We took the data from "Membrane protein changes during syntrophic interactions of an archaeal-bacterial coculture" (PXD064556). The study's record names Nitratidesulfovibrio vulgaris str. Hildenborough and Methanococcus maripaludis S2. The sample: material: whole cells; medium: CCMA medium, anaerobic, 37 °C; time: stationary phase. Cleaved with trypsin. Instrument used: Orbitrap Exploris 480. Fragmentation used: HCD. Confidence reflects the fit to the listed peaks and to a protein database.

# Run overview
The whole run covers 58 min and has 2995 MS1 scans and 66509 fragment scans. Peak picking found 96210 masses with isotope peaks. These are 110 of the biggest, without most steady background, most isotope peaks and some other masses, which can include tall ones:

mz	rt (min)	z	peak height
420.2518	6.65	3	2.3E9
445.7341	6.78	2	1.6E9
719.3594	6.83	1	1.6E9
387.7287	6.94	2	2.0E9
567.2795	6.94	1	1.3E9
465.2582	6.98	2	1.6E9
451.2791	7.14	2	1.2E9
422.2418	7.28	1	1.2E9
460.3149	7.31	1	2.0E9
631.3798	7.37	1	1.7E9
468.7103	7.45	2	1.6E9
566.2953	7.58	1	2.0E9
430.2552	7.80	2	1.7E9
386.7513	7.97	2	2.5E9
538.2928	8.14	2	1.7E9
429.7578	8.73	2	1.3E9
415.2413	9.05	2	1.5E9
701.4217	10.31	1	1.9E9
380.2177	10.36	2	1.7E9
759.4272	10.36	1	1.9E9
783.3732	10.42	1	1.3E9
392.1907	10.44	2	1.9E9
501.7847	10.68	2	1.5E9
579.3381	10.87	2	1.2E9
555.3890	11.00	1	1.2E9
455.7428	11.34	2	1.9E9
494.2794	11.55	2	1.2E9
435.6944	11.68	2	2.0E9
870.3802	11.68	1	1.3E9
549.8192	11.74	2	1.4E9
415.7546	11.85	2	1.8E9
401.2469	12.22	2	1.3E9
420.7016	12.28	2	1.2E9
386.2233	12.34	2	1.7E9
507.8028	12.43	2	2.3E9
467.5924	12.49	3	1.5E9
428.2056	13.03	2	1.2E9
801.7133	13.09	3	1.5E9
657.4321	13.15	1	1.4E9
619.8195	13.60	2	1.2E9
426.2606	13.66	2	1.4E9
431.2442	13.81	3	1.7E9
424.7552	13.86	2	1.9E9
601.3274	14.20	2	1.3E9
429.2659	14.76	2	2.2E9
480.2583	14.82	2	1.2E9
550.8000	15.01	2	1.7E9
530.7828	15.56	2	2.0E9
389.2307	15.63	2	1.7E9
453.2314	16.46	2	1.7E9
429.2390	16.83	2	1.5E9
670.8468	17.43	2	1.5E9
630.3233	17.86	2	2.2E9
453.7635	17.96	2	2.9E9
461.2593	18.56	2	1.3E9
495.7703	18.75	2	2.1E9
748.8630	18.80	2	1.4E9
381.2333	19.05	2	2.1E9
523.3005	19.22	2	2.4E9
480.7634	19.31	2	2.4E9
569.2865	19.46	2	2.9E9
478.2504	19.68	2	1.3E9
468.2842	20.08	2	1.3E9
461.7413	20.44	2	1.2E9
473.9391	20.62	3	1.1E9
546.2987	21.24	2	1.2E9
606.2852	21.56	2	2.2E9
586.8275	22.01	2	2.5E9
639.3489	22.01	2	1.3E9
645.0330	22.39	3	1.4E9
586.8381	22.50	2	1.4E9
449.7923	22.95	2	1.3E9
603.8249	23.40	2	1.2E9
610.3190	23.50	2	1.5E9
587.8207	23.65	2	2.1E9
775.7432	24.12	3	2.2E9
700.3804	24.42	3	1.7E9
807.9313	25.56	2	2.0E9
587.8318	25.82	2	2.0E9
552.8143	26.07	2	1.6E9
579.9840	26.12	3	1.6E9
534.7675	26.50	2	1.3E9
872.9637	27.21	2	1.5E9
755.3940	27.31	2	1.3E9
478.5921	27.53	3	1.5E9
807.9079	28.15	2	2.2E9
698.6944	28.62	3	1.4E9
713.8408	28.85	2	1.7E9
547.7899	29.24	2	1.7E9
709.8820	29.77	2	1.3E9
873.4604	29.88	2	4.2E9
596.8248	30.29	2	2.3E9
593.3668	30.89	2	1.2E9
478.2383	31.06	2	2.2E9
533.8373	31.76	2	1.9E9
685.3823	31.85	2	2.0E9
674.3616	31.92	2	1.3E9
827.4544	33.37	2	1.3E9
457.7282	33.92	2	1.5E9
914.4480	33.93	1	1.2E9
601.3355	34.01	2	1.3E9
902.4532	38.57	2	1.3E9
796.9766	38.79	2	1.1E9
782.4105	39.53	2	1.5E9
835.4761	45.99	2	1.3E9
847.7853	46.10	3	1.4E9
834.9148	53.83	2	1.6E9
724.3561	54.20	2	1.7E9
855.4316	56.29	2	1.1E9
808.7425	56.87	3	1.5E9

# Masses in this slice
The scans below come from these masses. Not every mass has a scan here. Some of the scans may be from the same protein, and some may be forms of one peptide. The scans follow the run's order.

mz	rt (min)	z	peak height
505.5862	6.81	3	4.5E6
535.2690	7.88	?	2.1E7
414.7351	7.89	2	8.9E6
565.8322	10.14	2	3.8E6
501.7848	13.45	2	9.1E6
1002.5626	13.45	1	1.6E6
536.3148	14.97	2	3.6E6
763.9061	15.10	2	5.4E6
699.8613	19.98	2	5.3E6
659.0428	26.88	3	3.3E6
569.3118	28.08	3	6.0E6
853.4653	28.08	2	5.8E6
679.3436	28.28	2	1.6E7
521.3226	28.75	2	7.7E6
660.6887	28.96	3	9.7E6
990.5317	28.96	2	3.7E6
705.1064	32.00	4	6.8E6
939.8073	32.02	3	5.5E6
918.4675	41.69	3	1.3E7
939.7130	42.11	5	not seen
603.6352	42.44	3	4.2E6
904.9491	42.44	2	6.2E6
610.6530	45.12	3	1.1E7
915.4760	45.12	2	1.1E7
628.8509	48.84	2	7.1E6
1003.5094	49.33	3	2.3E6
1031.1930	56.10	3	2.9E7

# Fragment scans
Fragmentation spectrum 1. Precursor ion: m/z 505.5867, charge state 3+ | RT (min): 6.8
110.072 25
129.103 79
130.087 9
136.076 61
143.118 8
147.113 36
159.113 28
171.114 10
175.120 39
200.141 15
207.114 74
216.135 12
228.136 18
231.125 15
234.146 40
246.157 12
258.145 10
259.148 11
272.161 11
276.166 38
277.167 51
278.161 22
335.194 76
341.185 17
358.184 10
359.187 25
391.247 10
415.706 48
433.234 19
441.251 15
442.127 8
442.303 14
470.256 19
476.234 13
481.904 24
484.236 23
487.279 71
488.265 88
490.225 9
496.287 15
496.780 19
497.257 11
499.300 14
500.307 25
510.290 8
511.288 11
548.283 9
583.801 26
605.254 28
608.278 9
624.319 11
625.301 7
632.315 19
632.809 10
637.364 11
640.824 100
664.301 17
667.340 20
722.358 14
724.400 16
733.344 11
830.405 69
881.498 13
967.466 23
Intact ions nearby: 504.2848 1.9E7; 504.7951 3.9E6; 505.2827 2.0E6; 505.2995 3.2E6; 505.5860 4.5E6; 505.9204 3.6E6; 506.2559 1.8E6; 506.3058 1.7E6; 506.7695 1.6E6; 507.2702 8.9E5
Likeliest peptide: AYNAKHPKDDEAR
Assignment confidence: 99%
From: TPR domain protein (DVU_1583, Q72BQ1, Nitratidesulfovibrio vulgaris)
Annotation: 175.12: y1 | 246.16: y2 | 490.23: y4 | 605.25: y5 | 733.34: y6 | 830.41: y7 | 415.71: y7²⁺ | 967.47: y8 | 484.24: y8²⁺ | 583.80: y10²⁺ | 640.82: y11²⁺ | 722.36: y12²⁺ | 481.90: y12³⁺ | 548.28: b5 | 632.32: y11-NH3²⁺ | 667.34: b6-H2O | 207.11: a2 | 341.19: int. PKD | 110.07: immonium H | 136.08: immonium Y

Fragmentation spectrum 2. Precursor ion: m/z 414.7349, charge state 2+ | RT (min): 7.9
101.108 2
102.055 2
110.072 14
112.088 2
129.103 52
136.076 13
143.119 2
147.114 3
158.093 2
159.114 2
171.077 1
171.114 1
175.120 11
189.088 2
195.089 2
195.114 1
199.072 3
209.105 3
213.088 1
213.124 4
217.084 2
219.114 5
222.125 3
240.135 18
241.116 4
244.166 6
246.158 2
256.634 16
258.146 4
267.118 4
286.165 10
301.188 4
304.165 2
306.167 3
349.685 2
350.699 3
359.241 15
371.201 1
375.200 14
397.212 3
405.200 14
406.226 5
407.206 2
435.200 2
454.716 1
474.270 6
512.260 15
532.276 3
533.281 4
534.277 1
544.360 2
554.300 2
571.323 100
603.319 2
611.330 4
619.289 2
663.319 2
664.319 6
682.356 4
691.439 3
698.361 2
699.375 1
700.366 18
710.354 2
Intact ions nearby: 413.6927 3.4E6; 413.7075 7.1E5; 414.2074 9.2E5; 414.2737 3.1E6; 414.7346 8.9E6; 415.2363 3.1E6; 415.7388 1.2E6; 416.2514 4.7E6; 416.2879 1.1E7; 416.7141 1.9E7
Likeliest peptide: KEPDLAR
Assignment confidence: 99%
From: TPR domain protein (DVU_1583, Q72BQ1, Nitratidesulfovibrio vulgaris)
Annotation: 175.12: y1 | 246.16: y2 | 359.24: y3 | 474.27: y4 | 571.32: y5 | 286.17: y5²⁺ | 700.37: y6 | 258.15: b2 | 158.09: y1-NH3 | 554.30: y5-NH3 | 682.36: y6-H2O | 240.14: b2-H2O | 241.12: b2-NH3 | 101.11: a1 | 213.09: int. PD | 397.21: int. PDLA | 102.06: immonium E | 112.09: immonium R-NH3

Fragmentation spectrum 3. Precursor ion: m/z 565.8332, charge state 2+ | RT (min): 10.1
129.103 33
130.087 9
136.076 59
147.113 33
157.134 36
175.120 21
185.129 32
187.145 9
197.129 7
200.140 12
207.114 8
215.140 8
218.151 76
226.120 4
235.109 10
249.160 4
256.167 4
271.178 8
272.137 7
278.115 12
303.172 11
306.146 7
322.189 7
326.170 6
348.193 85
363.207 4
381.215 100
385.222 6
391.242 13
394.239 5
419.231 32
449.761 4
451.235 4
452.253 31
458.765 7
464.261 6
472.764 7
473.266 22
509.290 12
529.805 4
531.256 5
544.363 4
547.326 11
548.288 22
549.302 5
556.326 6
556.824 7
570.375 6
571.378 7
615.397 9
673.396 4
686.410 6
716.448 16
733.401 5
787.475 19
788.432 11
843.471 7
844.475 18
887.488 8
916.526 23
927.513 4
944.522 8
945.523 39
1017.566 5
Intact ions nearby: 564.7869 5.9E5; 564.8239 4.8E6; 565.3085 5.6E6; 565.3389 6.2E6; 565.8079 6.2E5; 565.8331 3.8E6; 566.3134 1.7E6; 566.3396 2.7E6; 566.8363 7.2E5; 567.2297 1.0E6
Likeliest peptide: LTEATAQLRK
Assignment confidence: 99%
From: TPR domain protein (DVU_1583, Q72BQ1, Nitratidesulfovibrio vulgaris)
Annotation: 147.11: y1 | 544.36: y4 | 615.40: y5 | 716.45: y6 | 787.48: y7 | 394.24: y7²⁺ | 916.53: y8 | 458.77: y8²⁺ | 1017.57: y9 | 509.29: y9²⁺ | 215.14: b2 | 129.10: y1-H2O | 130.09: y1-NH3 | 449.76: y8-H2O²⁺ | 197.13: b2-H2O | 326.17: b3-H2O | 187.15: a2 | 556.82: precursor-H2O²⁺

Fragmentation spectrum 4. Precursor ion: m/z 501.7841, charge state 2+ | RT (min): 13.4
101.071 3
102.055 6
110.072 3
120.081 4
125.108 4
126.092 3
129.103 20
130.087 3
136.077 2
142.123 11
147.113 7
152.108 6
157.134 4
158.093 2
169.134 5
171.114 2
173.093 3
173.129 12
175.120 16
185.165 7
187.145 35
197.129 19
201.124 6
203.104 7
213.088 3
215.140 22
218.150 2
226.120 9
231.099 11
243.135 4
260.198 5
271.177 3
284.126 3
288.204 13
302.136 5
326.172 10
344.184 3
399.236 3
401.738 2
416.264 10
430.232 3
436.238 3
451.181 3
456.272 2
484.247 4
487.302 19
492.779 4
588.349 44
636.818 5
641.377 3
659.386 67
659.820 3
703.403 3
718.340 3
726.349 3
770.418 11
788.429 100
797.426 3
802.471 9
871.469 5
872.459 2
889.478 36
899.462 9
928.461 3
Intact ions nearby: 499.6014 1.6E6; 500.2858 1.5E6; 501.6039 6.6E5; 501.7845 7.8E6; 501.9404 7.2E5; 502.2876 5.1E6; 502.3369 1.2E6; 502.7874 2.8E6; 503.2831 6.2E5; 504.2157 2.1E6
Relative to scan 3, the neutral mass is about 128.10 Da lighter. Recurring here: that scan's b2. Moved by the same mass: scan 3's y4 to 416.26 (y3 here), y5 to 487.30 (y4 here), y6 to 588.35 (y5 here), y7 to 659.39 (y6 here), y8 to 788.43 (y7 here).
Likeliest peptide: LTEATAQLR
Assignment confidence: 99%
From: TPR domain protein (DVU_1583, Q72BQ1, Nitratidesulfovibrio vulgaris)
Annotation: 175.12: y1 | 288.20: y2 | 416.26: y3 | 487.30: y4 | 588.35: y5 | 659.39: y6 | 788.43: y7 | 889.48: y8 | 215.14: b2 | 344.18: b3 | 158.09: y1-NH3 | 271.18: y2-NH3 | 399.24: y3-NH3 | 641.38: y6-H2O | 770.42: y7-H2O | 871.47: y8-H2O | 872.46: y8-NH3 | 436.24: y8-H2O²⁺ | 197.13: b2-H2O | 326.17: b3-H2O | 187.15: a2 | 492.78: precursor-H2O²⁺ | 173.09: int. AT | 203.10: int. TE-CO | 213.09: int. TE-H2O | 231.10: int. TE | 284.13: int. TEA-H2O | 302.14: int. TEA | 101.07: immonium Q | 102.06: immonium E

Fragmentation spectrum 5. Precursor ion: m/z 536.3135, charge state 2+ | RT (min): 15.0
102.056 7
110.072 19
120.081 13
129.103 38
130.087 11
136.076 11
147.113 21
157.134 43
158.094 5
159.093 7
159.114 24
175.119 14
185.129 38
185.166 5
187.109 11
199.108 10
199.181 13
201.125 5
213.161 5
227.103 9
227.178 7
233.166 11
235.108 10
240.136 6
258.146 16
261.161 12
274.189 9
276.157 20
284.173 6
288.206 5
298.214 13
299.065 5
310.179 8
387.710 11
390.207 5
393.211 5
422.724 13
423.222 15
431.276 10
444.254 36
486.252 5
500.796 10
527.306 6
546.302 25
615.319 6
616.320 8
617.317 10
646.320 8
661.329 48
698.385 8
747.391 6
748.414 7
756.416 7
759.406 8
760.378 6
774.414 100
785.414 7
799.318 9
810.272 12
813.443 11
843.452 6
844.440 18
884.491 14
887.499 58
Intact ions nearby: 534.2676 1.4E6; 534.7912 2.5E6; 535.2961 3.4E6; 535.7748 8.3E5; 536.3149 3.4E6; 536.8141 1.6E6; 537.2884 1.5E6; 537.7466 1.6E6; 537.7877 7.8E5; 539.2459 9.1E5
Likeliest peptide: ALILDDRGAK
Assignment confidence: 99%
From: TPR domain protein (DVU_1583, Q72BQ1, Nitratidesulfovibrio vulgaris)
Annotation: 147.11: y1 | 431.28: y4 | 546.30: y5 | 661.33: y6 | 774.41: y7 | 387.71: y7²⁺ | 887.50: y8 | 444.25: y8²⁺ | 500.80: y9²⁺ | 185.13: b2 | 298.21: b3 | 129.10: y1-H2O | 130.09: y1-NH3 | 201.13: y2-NH3 | 258.15: y3-NH3 | 157.13: a2 | 527.31: precursor-H2O²⁺ | 199.18: int. LI-CO | 227.18: int. LI

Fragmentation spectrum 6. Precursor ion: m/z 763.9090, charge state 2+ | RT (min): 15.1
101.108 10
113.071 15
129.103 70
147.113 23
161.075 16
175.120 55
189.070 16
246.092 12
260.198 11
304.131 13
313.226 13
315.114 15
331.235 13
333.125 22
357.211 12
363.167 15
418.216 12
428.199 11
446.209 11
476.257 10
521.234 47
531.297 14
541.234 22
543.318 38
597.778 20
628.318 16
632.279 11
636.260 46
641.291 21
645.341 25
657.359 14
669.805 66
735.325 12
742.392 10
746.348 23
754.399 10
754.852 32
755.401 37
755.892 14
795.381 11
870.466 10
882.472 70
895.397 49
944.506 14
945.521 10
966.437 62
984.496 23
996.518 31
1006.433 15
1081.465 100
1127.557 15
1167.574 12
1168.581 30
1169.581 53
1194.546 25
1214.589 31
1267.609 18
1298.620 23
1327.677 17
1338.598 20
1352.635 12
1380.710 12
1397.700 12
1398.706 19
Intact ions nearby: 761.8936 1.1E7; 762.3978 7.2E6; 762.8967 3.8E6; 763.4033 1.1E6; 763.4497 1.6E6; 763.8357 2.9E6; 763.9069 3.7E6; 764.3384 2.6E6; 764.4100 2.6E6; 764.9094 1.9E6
Likeliest peptide: KALSMNPQNPDAIK
Assignment confidence: 99%
From: TPR domain protein (DVU_1583, Q72BQ1, Nitratidesulfovibrio vulgaris)
Annotation: 147.11: y1 | 260.20: y2 | 331.24: y3 | 543.32: y5 | 657.36: y6 | 882.47: y8 | 996.52: y9 | 1127.56: y10 | 1214.59: y11 | 1327.68: y12 | 1398.71: y13 | 313.23: b3 | 531.30: b5 | 645.34: b6 | 742.39: b7 | 870.47: b8 | 984.50: b9 | 1267.61: b12 | 1380.71: b13 | 129.10: y1-H2O | 628.32: b6-NH3 | 101.11: a1 | 755.40: precursor-NH3²⁺ | 315.11: int. SMN-H2O | 333.13: int. SMN | 446.21: int. LSMN

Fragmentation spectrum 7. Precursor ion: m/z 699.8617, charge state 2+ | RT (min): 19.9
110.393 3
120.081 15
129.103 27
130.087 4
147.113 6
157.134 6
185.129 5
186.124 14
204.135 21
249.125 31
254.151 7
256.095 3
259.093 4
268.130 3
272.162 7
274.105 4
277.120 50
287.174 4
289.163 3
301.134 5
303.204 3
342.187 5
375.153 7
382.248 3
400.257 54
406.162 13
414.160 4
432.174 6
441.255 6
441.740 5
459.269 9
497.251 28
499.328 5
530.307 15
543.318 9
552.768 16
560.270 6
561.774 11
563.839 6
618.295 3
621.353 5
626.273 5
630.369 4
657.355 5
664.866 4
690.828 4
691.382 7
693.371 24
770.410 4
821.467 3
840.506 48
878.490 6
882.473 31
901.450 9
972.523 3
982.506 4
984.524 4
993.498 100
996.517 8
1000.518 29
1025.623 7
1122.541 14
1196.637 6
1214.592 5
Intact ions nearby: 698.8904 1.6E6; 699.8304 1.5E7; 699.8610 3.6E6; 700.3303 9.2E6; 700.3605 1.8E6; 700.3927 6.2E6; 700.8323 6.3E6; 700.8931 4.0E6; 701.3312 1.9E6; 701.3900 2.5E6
Compared with scan 6, this peptide measures about 128.09 Da lighter. The peaks in common include scan 6's y1, y5, y6, y8, y9 and y11. Moved by the same mass: that scan's b3 to 185.13 (b2 here).
Likeliest peptide: ALSMNPQNPDAIK
Assignment confidence: 90%
From: TPR domain protein (DVU_1583, Q72BQ1, Nitratidesulfovibrio vulgaris)
Annotation: 147.11: y1 | 543.32: y5 | 657.36: y6 | 882.47: y8 | 441.74: y8²⁺ | 996.52: y9 | 1214.59: y11 | 185.13: b2 | 272.16: b3 | 129.10: y1-H2O | 130.09: y1-NH3 | 254.15: b3-H2O | 157.13: a2

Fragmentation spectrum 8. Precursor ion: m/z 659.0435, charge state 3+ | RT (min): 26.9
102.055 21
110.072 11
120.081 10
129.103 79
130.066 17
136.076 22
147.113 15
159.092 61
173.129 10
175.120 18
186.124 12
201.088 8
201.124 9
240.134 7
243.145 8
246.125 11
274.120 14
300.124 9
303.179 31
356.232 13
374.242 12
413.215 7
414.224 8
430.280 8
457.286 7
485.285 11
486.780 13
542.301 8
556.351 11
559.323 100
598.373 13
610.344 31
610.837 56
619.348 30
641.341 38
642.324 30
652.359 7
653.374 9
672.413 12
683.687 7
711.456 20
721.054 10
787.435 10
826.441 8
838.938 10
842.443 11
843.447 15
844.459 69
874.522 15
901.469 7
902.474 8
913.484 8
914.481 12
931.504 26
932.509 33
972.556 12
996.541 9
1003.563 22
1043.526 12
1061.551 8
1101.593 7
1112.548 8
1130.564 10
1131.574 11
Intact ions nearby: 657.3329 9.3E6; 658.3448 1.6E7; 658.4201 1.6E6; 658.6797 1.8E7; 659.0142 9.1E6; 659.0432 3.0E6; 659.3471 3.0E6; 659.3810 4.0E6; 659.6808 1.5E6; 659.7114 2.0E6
Likeliest peptide: LRSQLLYEKGDLEAALR
Assignment confidence: 99%
From: TPR domain protein (DVU_1583, Q72BQ1, Nitratidesulfovibrio vulgaris)
Annotation: 175.12: y1 | 430.28: y4 | 559.32: y5 | 672.41: y6 | 787.44: y7 | 844.46: y8 | 972.56: y9 | 486.78: y9²⁺ | 1101.59: y10 | 931.50: y16²⁺ | 485.29: b4 | 243.15: b4²⁺ | 598.37: b5 | 711.46: b6 | 356.23: b6²⁺ | 874.52: b7 | 1003.56: b8 | 652.36: b11²⁺ | 542.30: y5-NH3 | 826.44: y8-H2O | 414.22: y8-NH3²⁺ | 653.37: precursor-NH3³⁺ | 102.06: immonium E | 136.08: immonium Y
Probable co-eluting peptide: GGKITVNGDAESWVGQNLK (3+), giving 147.11: y1 | 374.24: y3 | 556.35: b6 | 842.44: b9 | 913.48: b10

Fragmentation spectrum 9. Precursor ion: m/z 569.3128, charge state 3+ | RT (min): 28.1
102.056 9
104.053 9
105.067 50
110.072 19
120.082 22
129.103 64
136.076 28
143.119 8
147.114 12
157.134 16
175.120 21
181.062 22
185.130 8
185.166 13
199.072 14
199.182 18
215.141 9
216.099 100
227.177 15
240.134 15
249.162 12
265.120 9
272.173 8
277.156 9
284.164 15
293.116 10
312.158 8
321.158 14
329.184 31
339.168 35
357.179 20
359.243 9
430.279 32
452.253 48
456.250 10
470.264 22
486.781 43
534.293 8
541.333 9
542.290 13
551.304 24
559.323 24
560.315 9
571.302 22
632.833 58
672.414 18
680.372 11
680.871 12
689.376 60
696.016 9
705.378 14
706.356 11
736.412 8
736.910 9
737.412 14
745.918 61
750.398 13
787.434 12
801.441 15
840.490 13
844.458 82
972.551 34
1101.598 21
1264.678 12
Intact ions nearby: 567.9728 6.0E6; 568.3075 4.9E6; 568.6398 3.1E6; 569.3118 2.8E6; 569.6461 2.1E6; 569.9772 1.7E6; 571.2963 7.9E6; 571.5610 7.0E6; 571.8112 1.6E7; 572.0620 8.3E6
Relative to scan 8, the neutral mass is about 269.19 Da lighter. The peaks in common include scan 8's y1, y4, y5, y7, y8, y9, y9²⁺ and y10. Moved by the same mass: that scan's b4 to 216.10 (b2 here), b5 to 329.18 (b3 here).
Likeliest peptide: SQLLYEKGDLEAALR
Assignment confidence: 99%
From: TPR domain protein (DVU_1583, Q72BQ1, Nitratidesulfovibrio vulgaris)
Annotation: 175.12: y1 | 359.24: y3 | 430.28: y4 | 559.32: y5 | 787.43: y7 | 844.46: y8 | 972.55: y9 | 486.78: y9²⁺ | 1101.60: y10 | 551.30: y10²⁺ | 632.83: y11²⁺ | 689.38: y12²⁺ | 745.92: y13²⁺ | 216.10: b2 | 329.18: b3 | 680.37: y12-H2O²⁺ | 736.91: y13-H2O²⁺ | 737.41: y13-NH3²⁺ | 801.44: y14-NH3²⁺ | 199.07: b2-NH3 | 312.16: b3-NH3 | 157.13: int. AL-CO | 185.13: int. AL | 199.18: int. LL-CO | 227.18: int. LL | 249.16: int. LY-CO | 265.12: int. YE-CO | 277.16: int. LY | 293.12: int. YE | 534.29: int. LYEK | 102.06: immonium E | 136.08: immonium Y | 680.87: y12-H2O²⁺+i

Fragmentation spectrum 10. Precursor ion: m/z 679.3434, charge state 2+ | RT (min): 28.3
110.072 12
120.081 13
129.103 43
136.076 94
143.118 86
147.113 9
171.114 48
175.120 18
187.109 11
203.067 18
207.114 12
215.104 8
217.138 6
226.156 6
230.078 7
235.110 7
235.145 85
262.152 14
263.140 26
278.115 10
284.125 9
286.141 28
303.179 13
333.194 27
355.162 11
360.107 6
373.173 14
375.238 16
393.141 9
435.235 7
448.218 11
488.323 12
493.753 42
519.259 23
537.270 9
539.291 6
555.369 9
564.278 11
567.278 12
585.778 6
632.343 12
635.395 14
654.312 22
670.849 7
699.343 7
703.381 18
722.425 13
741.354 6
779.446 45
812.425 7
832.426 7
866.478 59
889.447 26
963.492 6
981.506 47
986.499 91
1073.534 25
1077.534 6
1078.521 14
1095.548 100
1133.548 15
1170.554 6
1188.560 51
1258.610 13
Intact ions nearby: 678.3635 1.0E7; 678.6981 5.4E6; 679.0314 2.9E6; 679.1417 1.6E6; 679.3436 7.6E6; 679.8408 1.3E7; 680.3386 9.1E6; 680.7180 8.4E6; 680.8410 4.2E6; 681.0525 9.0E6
Likeliest peptide: VYNDSGSFLLSR
Assignment confidence: 99%
From: TPR domain protein (DVU_1583, Q72BQ1, Nitratidesulfovibrio vulgaris)
Annotation: 175.12: y1 | 262.15: y2 | 375.24: y3 | 488.32: y4 | 635.40: y5 | 722.43: y6 | 779.45: y7 | 866.48: y8 | 981.51: y9 | 1095.55: y10 | 1258.61: y11 | 263.14: b2 | 963.49: y9-H2O | 1077.53: y10-H2O | 1078.52: b10-H2O | 235.15: a2 | 203.07: int. DS | 207.11: int. SF-CO | 230.08: int. ND | 235.11: int. SF | 278.12: int. YN | 393.14: int. YND | 120.08: immonium F | 136.08: immonium Y
Probable co-eluting peptide: AVDSPGEAIADWK (2+), giving 147.11: y1 | 171.11: b2 | 286.14: b3 | 333.19: y2 | 373.17: b4 | 448.22: y3 | 519.26: y4 | 632.34: y5 | 703.38: y6 | 832.43: y7 | 889.45: y8 | 986.50: y9 | 1073.53: y10 | 1188.56: y11

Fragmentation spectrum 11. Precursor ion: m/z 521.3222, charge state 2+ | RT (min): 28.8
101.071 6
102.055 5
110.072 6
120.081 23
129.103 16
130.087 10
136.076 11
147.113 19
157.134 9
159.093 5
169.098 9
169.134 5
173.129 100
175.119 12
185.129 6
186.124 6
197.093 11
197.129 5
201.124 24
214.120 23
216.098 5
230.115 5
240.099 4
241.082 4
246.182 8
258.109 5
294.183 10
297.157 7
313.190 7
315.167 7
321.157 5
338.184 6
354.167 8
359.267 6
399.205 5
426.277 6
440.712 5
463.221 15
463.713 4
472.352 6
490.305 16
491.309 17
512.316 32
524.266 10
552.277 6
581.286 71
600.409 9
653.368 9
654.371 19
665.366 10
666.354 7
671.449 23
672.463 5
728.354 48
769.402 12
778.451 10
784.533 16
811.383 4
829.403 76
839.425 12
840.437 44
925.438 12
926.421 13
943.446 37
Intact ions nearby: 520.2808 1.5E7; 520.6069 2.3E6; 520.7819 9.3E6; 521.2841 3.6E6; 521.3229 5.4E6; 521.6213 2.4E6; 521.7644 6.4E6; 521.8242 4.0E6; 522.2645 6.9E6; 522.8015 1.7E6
Likeliest peptide: QELAQLLVK
Assignment confidence: 99%
From: TPR domain protein (DVU_1583, Q72BQ1, Nitratidesulfovibrio vulgaris)
Annotation: 147.11: y1 | 246.18: y2 | 359.27: y3 | 472.35: y4 | 600.41: y5 | 671.45: y6 | 784.53: y7 | 258.11: b2 | 129.10: y1-H2O | 130.09: y1-NH3 | 240.10: b2-H2O | 241.08: b2-NH3 | 354.17: b3-NH3 | 552.28: b5-H2O | 665.37: b6-H2O | 666.35: b6-NH3 | 778.45: b7-H2O | 101.07: a1 | 230.12: a2 | 512.32: precursor-H2O²⁺ | 313.19: int. LAQ | 102.06: immonium E
Probable co-eluting peptide: VNTFGWYR (2+), giving 175.12: y1 | 214.12: b2 | 315.17: b3 | 338.18: y2 | 524.27: y3 | 581.29: y4 | 728.35: y5 | 829.40: y6 | 943.45: y7

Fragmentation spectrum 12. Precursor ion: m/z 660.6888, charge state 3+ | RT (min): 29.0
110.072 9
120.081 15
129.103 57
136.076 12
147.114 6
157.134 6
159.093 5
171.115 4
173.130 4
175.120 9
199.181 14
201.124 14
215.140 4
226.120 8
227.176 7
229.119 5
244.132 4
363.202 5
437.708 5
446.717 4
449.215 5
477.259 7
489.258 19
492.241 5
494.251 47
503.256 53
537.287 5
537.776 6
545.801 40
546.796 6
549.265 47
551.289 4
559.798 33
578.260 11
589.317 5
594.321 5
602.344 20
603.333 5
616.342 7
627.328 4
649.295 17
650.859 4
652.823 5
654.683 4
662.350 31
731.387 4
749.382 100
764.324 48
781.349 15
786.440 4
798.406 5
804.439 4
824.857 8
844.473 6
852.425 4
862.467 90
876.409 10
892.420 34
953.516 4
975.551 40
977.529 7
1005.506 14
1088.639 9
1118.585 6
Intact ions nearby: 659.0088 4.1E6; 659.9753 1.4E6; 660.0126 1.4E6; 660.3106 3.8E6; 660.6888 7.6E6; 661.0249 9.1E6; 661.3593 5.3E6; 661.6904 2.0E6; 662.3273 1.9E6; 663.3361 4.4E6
Likeliest peptide: RYEEADKLILSIGETSR
Assignment confidence: 99%
From: TPR domain protein (DVU_1583, Q72BQ1, Nitratidesulfovibrio vulgaris)
Annotation: 175.12: y1 | 363.20: y3 | 492.24: y4 | 549.27: y5 | 662.35: y6 | 749.38: y7 | 862.47: y8 | 975.55: y9 | 1088.64: y10 | 449.22: b3 | 578.26: b4 | 649.30: b5 | 764.32: b6 | 892.42: b7 | 446.72: b7²⁺ | 1005.51: b8 | 503.26: b8²⁺ | 1118.59: b9 | 559.80: b9²⁺ | 616.34: b10²⁺ | 437.71: b7-H2O²⁺ | 494.25: b8-H2O²⁺ | 551.29: b9-NH3²⁺ | 654.68: precursor-H2O³⁺ | 171.12: int. IG | 173.13: int. LS-CO | 199.18: int. LI-CO | 201.12: int. LS | 227.18: int. LI | 244.13: int. DK | 136.08: immonium Y

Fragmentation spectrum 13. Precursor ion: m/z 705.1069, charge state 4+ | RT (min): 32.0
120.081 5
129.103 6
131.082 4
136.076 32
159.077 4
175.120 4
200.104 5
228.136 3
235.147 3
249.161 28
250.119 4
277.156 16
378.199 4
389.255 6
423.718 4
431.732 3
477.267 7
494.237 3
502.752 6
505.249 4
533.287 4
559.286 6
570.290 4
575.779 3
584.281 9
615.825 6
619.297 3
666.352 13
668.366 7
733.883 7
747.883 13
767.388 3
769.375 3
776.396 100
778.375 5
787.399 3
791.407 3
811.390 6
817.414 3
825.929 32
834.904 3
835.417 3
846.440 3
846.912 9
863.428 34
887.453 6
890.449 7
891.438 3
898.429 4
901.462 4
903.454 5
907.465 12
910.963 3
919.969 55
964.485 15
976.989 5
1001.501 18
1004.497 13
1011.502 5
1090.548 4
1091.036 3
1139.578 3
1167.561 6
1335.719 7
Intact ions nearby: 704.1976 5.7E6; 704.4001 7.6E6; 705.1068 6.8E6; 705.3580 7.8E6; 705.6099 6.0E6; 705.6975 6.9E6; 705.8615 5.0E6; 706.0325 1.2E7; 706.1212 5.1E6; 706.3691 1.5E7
Likeliest peptide: ASPNHAQALNYVGYTLAEQERDLTR
Assignment confidence: 90%
From: TPR domain protein (DVU_1583, Q72BQ1, Nitratidesulfovibrio vulgaris)
Annotation: 175.12: y1 | 389.26: y3 | 559.29: y9²⁺ | 615.83: y10²⁺ | 666.35: y11²⁺ | 747.88: y12²⁺ | 776.40: y13²⁺ | 825.93: y14²⁺ | 907.47: y15²⁺ | 964.49: y16²⁺ | 159.08: b2 | 890.45: b9 | 1004.50: b10 | 502.75: b10²⁺ | 1167.56: b11 | 584.28: b11²⁺ | 767.39: y13-H2O²⁺ | 817.41: y14-NH3²⁺ | 494.24: b10-NH3²⁺ | 131.08: a2 | 228.14: a3 | 200.10: int. AQ | 619.30: int. PNHAQA | 136.08: immonium Y
Probable co-eluting peptide: IYLGSDMPVKIEYEVSGSK (3+), giving 277.16: b2 | 378.20: y4 | 477.27: y5 | 769.38: y7 | 1011.50: y9 | 1335.72: y12

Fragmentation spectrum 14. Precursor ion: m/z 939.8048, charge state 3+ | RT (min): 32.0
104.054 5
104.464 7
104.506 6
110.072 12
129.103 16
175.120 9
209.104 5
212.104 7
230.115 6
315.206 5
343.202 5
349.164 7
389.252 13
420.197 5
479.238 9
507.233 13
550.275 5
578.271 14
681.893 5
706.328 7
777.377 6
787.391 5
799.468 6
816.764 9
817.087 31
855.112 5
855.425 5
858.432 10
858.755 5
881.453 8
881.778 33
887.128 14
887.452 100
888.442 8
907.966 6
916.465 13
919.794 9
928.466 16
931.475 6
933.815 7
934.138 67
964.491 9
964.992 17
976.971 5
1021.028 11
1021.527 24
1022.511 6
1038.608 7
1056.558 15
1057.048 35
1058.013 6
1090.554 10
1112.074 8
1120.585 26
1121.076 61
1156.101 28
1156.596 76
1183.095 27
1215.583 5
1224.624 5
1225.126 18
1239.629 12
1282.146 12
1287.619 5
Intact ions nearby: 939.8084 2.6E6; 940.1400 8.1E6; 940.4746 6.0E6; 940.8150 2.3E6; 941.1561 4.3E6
Same neutral mass as scan 13, in a different charge state and at about the same time. Recurring here: that scan's y1, y3 and y16²⁺.
Likeliest peptide: ASPNHAQALNYVGYTLAEQERDLTR
Assignment confidence: 90%
From: TPR domain protein (DVU_1583, Q72BQ1, Nitratidesulfovibrio vulgaris)
Annotation: 175.12: y1 | 389.25: y3 | 964.49: y16²⁺ | 1021.03: y17²⁺ | 1056.56: y18²⁺ | 1120.59: y19²⁺ | 1156.10: y20²⁺ | 1224.62: y21²⁺ | 507.23: b5 | 578.27: b6 | 706.33: b7 | 777.38: b8 | 550.28: y9-H2O²⁺ | 1112.07: y19-NH3²⁺ | 479.24: a5 | 933.82: precursor-H2O³⁺ | 934.14: precursor-NH3³⁺ | 349.16: int. PNH | 110.07: immonium H | 964.99: y16²⁺+i | 1021.53: y17²⁺+i | 1156.60: y20²⁺+i

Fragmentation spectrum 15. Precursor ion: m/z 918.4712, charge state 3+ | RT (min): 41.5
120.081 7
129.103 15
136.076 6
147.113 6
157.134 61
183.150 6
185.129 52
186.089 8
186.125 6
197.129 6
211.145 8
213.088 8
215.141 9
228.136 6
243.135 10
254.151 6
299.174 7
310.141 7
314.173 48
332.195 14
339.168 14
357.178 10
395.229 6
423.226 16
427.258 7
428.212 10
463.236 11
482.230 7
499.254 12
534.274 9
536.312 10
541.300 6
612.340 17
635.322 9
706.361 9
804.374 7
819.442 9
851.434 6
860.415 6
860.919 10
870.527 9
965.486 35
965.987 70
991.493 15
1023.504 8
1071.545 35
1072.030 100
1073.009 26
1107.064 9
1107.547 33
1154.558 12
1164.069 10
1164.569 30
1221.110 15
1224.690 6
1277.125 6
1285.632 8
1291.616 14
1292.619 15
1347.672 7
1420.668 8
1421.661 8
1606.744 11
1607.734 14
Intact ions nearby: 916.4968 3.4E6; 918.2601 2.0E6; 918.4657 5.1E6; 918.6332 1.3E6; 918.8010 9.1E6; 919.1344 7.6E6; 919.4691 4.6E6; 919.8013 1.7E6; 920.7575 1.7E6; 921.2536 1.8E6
Likeliest peptide: AIELNAPDPIIWEHYGDIATAMGQK
Assignment confidence: 90%
From: TPR domain protein (DVU_1583, Q72BQ1, Nitratidesulfovibrio vulgaris)
Annotation: 147.11: y1 | 332.20: y3 | 463.24: y4 | 534.27: y5 | 635.32: y6 | 706.36: y7 | 819.44: y8 | 991.49: y10 | 1154.56: y11 | 1291.62: y12 | 1420.67: y13 | 1606.74: y14 | 860.42: y15²⁺ | 965.49: y17²⁺ | 1164.07: y21²⁺ | 185.13: b2 | 314.17: b3 | 427.26: b4 | 541.30: b5 | 612.34: b6 | 129.10: y1-H2O | 157.13: a2 | 299.17: int. LNA | 310.14: int. PDP | 339.17: int. ELN-H2O | 357.18: int. ELN | 423.23: int. PDPI | 536.31: int. PDPII | 136.08: immonium Y | 860.92: y15²⁺+i | 965.99: y17²⁺+i | 1292.62: y12+i | 1421.66: y13+i | 1607.73: y14+i

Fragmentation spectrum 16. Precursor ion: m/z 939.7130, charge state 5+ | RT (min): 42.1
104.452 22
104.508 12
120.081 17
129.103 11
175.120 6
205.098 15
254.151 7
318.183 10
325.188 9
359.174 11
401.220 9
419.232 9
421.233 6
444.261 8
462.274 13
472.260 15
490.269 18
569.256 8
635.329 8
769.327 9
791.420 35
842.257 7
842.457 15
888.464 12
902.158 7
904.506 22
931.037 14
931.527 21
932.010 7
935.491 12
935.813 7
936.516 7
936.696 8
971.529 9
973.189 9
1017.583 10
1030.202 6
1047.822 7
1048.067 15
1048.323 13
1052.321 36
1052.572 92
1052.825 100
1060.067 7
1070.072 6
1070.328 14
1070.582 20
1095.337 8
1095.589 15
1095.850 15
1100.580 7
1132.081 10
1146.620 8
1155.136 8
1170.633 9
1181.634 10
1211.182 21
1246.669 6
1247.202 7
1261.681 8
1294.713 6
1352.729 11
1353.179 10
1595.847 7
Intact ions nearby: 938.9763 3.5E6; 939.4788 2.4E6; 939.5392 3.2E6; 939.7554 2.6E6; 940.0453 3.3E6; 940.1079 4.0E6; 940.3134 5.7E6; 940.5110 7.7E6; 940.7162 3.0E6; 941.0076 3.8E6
Likeliest peptide: unidentified

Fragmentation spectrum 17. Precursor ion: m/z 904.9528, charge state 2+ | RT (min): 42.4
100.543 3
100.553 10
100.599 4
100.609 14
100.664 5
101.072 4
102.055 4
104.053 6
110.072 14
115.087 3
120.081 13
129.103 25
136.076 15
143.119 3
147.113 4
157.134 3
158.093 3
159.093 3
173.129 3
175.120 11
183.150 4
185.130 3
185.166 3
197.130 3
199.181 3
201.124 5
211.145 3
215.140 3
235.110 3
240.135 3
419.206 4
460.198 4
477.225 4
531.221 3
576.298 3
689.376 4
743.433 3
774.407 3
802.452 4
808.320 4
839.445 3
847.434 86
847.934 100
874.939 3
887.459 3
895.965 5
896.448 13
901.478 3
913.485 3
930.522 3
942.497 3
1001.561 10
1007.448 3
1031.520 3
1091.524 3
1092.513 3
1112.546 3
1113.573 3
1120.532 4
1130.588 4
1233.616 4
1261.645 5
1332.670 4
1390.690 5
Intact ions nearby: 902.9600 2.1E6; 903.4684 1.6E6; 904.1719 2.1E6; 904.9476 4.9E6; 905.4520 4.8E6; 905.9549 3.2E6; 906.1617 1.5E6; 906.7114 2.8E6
Likeliest peptide: DFREMEAQLLVNMGR
Assignment confidence: 99%
From: TPR domain protein (DVU_1583, Q72BQ1, Nitratidesulfovibrio vulgaris)
Annotation: 175.12: y1 | 477.23: y4 | 576.30: y5 | 689.38: y6 | 930.52: y8 | 1001.56: y9 | 1261.65: y11 | 1390.69: y12 | 847.43: y14²⁺ | 419.21: b3 | 1332.67: b11 | 158.09: y1-NH3 | 460.20: y4-NH3 | 1113.57: y10-NH3 | 531.22: b4-NH3 | 235.11: a2 | 101.07: immonium Q | 102.06: immonium E | 104.05: immonium M | 120.08: immonium F | 847.93: y14²⁺+i

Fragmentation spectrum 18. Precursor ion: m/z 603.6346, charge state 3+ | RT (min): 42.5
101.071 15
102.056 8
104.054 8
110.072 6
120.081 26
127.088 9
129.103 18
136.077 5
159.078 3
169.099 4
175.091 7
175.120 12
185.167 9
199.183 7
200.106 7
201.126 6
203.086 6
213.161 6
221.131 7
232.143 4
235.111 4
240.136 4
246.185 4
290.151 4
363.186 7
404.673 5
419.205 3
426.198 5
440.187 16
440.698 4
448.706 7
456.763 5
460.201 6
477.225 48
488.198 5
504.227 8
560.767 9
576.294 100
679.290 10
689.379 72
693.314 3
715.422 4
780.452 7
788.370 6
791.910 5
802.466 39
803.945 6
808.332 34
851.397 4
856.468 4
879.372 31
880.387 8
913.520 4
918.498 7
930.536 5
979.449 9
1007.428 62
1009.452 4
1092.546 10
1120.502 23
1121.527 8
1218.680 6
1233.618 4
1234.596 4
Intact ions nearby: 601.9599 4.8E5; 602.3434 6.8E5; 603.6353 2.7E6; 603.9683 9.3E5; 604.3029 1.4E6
Same neutral mass as scan 17, at another charge and at about the same time. Recurring here: scan 17's b3, y1, y4, y5 and y6.
Likeliest peptide: DFREMEAQLLVNMGR
Assignment confidence: 99%
From: TPR domain protein (DVU_1583, Q72BQ1, Nitratidesulfovibrio vulgaris)
Annotation: 175.12: y1 | 232.14: y2 | 363.19: y3 | 477.23: y4 | 576.29: y5 | 689.38: y6 | 802.47: y7 | 419.21: b3 | 679.29: b5 | 808.33: b6 | 404.67: b6²⁺ | 879.37: b7 | 440.19: b7²⁺ | 1007.43: b8 | 1120.50: b9 | 560.77: b9²⁺ | 460.20: y4-NH3 | 235.11: a2 | 185.17: int. LV-CO | 200.11: int. AQ | 213.16: int. LV | 101.07: immonium Q | 102.06: immonium E | 104.05: immonium M | 120.08: immonium F

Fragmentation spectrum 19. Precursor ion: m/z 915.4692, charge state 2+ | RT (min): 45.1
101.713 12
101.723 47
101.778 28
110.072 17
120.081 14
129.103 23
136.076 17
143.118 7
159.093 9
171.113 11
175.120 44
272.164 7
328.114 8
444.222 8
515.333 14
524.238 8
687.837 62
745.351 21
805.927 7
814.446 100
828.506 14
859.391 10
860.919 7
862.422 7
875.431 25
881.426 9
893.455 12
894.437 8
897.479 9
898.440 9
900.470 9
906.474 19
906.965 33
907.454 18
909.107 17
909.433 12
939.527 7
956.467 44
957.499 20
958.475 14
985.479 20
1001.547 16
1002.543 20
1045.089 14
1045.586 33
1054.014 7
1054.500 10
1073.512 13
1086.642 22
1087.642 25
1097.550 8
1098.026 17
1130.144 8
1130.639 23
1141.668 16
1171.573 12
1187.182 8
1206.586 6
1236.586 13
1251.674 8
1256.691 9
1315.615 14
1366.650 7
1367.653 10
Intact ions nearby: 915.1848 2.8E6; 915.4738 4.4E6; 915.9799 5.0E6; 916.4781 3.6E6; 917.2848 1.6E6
Likeliest peptide: SDNTRDAIEAIENLIR
Assignment confidence: 90%
From: TPR domain protein (DVU_1583, Q72BQ1, Nitratidesulfovibrio vulgaris)
Annotation: 175.12: y1 | 515.33: y4 | 828.51: y7 | 1141.67: y10 | 1256.69: y11 | 814.45: y14²⁺ | 1315.62: b12 | 939.53: y8-H2O | 805.93: y14-NH3²⁺ | 906.47: precursor-H2O²⁺ | 906.97: precursor-NH3²⁺ | 444.22: int. TRDA

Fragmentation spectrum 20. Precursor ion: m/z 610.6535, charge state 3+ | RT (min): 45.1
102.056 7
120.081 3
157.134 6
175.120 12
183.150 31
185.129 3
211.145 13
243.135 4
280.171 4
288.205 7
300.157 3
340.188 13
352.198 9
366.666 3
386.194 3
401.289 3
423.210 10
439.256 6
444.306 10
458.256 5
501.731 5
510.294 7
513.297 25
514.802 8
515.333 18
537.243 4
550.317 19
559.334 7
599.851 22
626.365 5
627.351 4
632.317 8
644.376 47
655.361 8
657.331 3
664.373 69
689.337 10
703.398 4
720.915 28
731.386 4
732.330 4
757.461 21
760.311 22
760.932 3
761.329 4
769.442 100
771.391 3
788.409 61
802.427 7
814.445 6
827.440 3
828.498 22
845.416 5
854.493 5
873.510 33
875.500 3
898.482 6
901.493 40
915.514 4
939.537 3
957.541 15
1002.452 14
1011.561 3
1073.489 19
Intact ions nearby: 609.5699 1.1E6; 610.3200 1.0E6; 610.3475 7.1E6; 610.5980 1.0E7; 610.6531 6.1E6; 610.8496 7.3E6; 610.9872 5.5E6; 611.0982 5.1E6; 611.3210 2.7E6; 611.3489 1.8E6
The same neutral mass as scan 19, in a different charge state and at about the same time. Shared peaks include scan 19's y1, y4, y7 and y14²⁺.
Likeliest peptide: SDNTRDAIEAIENLIR
Assignment confidence: 99%
From: TPR domain protein (DVU_1583, Q72BQ1, Nitratidesulfovibrio vulgaris)
Annotation: 175.12: y1 | 288.21: y2 | 401.29: y3 | 515.33: y4 | 644.38: y5 | 757.46: y6 | 828.50: y7 | 957.54: y8 | 814.45: y14²⁺ | 1002.45: b9 | 501.73: b9²⁺ | 1073.49: b10 | 626.37: y5-H2O | 627.35: y5-NH3 | 939.54: y8-H2O | 300.16: int. DAI | 102.06: immonium E
Probable co-eluting peptide: VFRDNVGIPIEVAIAAVDDRLR (4+), giving 444.31: y3 | 559.33: y4 | 632.32: b5 | 731.39: b6 | 788.41: b7 | 901.49: b8

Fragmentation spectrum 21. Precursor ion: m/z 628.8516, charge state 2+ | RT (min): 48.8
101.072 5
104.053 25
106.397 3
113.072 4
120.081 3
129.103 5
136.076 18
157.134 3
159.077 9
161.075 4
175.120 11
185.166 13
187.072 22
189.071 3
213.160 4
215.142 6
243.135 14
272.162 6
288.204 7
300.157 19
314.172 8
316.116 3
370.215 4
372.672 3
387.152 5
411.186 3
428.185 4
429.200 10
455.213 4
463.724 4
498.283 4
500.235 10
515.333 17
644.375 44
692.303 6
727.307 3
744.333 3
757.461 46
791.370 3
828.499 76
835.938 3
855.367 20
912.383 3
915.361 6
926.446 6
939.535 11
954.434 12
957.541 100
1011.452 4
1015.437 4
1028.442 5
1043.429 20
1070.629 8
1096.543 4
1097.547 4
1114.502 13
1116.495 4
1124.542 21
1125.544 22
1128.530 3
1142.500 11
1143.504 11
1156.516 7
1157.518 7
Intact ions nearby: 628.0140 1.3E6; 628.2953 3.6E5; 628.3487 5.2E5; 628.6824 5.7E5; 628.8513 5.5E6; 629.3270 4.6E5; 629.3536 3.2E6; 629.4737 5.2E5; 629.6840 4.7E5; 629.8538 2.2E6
Relative to scan 19, this peptide measures about 573.24 Da lighter. Recurring here: scan 19's y1, y4 and y7.
Likeliest peptide: DAIEAIENLIR
Assignment confidence: 99%
From: TPR domain protein (DVU_1583, Q72BQ1, Nitratidesulfovibrio vulgaris)
Annotation: 175.12: y1 | 288.20: y2 | 515.33: y4 | 644.38: y5 | 757.46: y6 | 828.50: y7 | 957.54: y8 | 1070.63: y9 | 187.07: b2 | 300.16: b3 | 429.20: b4 | 500.24: b5 | 939.54: y8-H2O | 411.19: b4-H2O | 159.08: a2 | 272.16: a3 | 215.14: int. IE-CO | 243.14: int. IE | 314.17: int. AIE

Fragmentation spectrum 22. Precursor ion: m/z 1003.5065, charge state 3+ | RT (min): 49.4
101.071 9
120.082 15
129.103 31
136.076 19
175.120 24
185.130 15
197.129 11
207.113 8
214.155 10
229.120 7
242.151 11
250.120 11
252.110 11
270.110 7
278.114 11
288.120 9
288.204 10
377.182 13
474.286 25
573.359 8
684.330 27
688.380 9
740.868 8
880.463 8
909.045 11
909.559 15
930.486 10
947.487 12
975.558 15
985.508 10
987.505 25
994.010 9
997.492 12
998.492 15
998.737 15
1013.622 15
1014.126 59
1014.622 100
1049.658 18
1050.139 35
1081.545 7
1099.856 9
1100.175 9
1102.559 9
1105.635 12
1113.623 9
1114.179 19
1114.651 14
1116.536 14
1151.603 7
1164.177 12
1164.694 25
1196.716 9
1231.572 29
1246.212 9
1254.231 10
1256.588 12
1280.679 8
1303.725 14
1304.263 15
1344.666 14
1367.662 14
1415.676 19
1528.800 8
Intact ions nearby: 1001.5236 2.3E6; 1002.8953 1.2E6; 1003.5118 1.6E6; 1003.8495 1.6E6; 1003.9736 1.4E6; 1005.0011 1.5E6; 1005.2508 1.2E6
Likeliest peptide: NYVEAEKIYEQILALDEGNQDVWLR
Assignment confidence: 99%
From: TPR domain protein (DVU_1583, Q72BQ1, Nitratidesulfovibrio vulgaris)
Annotation: 175.12: y1 | 288.20: y2 | 474.29: y3 | 573.36: y4 | 688.38: y5 | 930.49: y7 | 987.51: y8 | 1116.54: y9 | 1231.57: y10 | 1344.67: y11 | 1415.68: y12 | 1528.80: y13 | 278.11: b2 | 377.18: b3 | 947.49: b8 | 1367.66: b11 | 684.33: b11²⁺ | 740.87: b12²⁺ | 880.46: b15-H2O²⁺ | 250.12: a2 | 997.49: precursor-H2O³⁺ | 101.07: immonium Q | 136.08: immonium Y

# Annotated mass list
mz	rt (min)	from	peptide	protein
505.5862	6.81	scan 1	AYNAKHPKDDEAR	TPR domain protein (Q72BQ1)
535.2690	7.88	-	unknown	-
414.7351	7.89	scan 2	KEPDLAR	TPR domain protein (Q72BQ1)
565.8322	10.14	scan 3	LTEATAQLRK	TPR domain protein (Q72BQ1)
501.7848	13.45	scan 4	LTEATAQLR	TPR domain protein (Q72BQ1)
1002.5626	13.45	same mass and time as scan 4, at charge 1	LTEATAQLR	TPR domain protein (Q72BQ1)
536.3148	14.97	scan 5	ALILDDRGAK	TPR domain protein (Q72BQ1)
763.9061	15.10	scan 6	KALSMNPQNPDAIK	TPR domain protein (Q72BQ1)
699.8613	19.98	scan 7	ALSMNPQNPDAIK	TPR domain protein (Q72BQ1)
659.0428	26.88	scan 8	LRSQLLYEKGDLEAALR	TPR domain protein (Q72BQ1)
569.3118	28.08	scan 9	SQLLYEKGDLEAALR	TPR domain protein (Q72BQ1)
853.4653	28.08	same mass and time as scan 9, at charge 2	SQLLYEKGDLEAALR	TPR domain protein (Q72BQ1)
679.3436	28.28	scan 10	VYNDSGSFLLSR	TPR domain protein (Q72BQ1)
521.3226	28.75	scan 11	QELAQLLVK	TPR domain protein (Q72BQ1)
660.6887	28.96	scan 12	RYEEADKLILSIGETSR	TPR domain protein (Q72BQ1)
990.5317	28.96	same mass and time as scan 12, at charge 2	RYEEADKLILSIGETSR	TPR domain protein (Q72BQ1)
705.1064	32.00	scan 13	ASPNHAQALNYVGYTLAEQERDLTR	TPR domain protein (Q72BQ1)
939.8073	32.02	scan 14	ASPNHAQALNYVGYTLAEQERDLTR	TPR domain protein (Q72BQ1)
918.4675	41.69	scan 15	AIELNAPDPIIWEHYGDIATAMGQK	TPR domain protein (Q72BQ1)
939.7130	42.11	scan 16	unknown	-
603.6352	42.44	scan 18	DFREMEAQLLVNMGR	TPR domain protein (Q72BQ1)
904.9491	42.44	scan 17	DFREMEAQLLVNMGR	TPR domain protein (Q72BQ1)
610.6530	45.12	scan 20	SDNTRDAIEAIENLIR	TPR domain protein (Q72BQ1)
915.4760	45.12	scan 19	SDNTRDAIEAIENLIR	TPR domain protein (Q72BQ1)
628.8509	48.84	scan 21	DAIEAIENLIR	TPR domain protein (Q72BQ1)
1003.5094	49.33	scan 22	NYVEAEKIYEQILALDEGNQDVWLR	TPR domain protein (Q72BQ1)
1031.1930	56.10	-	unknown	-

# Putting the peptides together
- Scans 1, 2, 3, 4, 5, 6, 7, 8, 9, 10, 11, 12, 13, 14, 15, 17, 18, 19, 20, 21 and 22: 18 peptides of TPR domain protein (DVU_1583, Q72BQ1, Nitratidesulfovibrio vulgaris). These scans cover residues 59-74, 81-99, 138-159, 162-178, 196-205, 229-253, 352-368, 382-396, 422-431, 444-468, 510-534 and 543-556 of its 562 residues.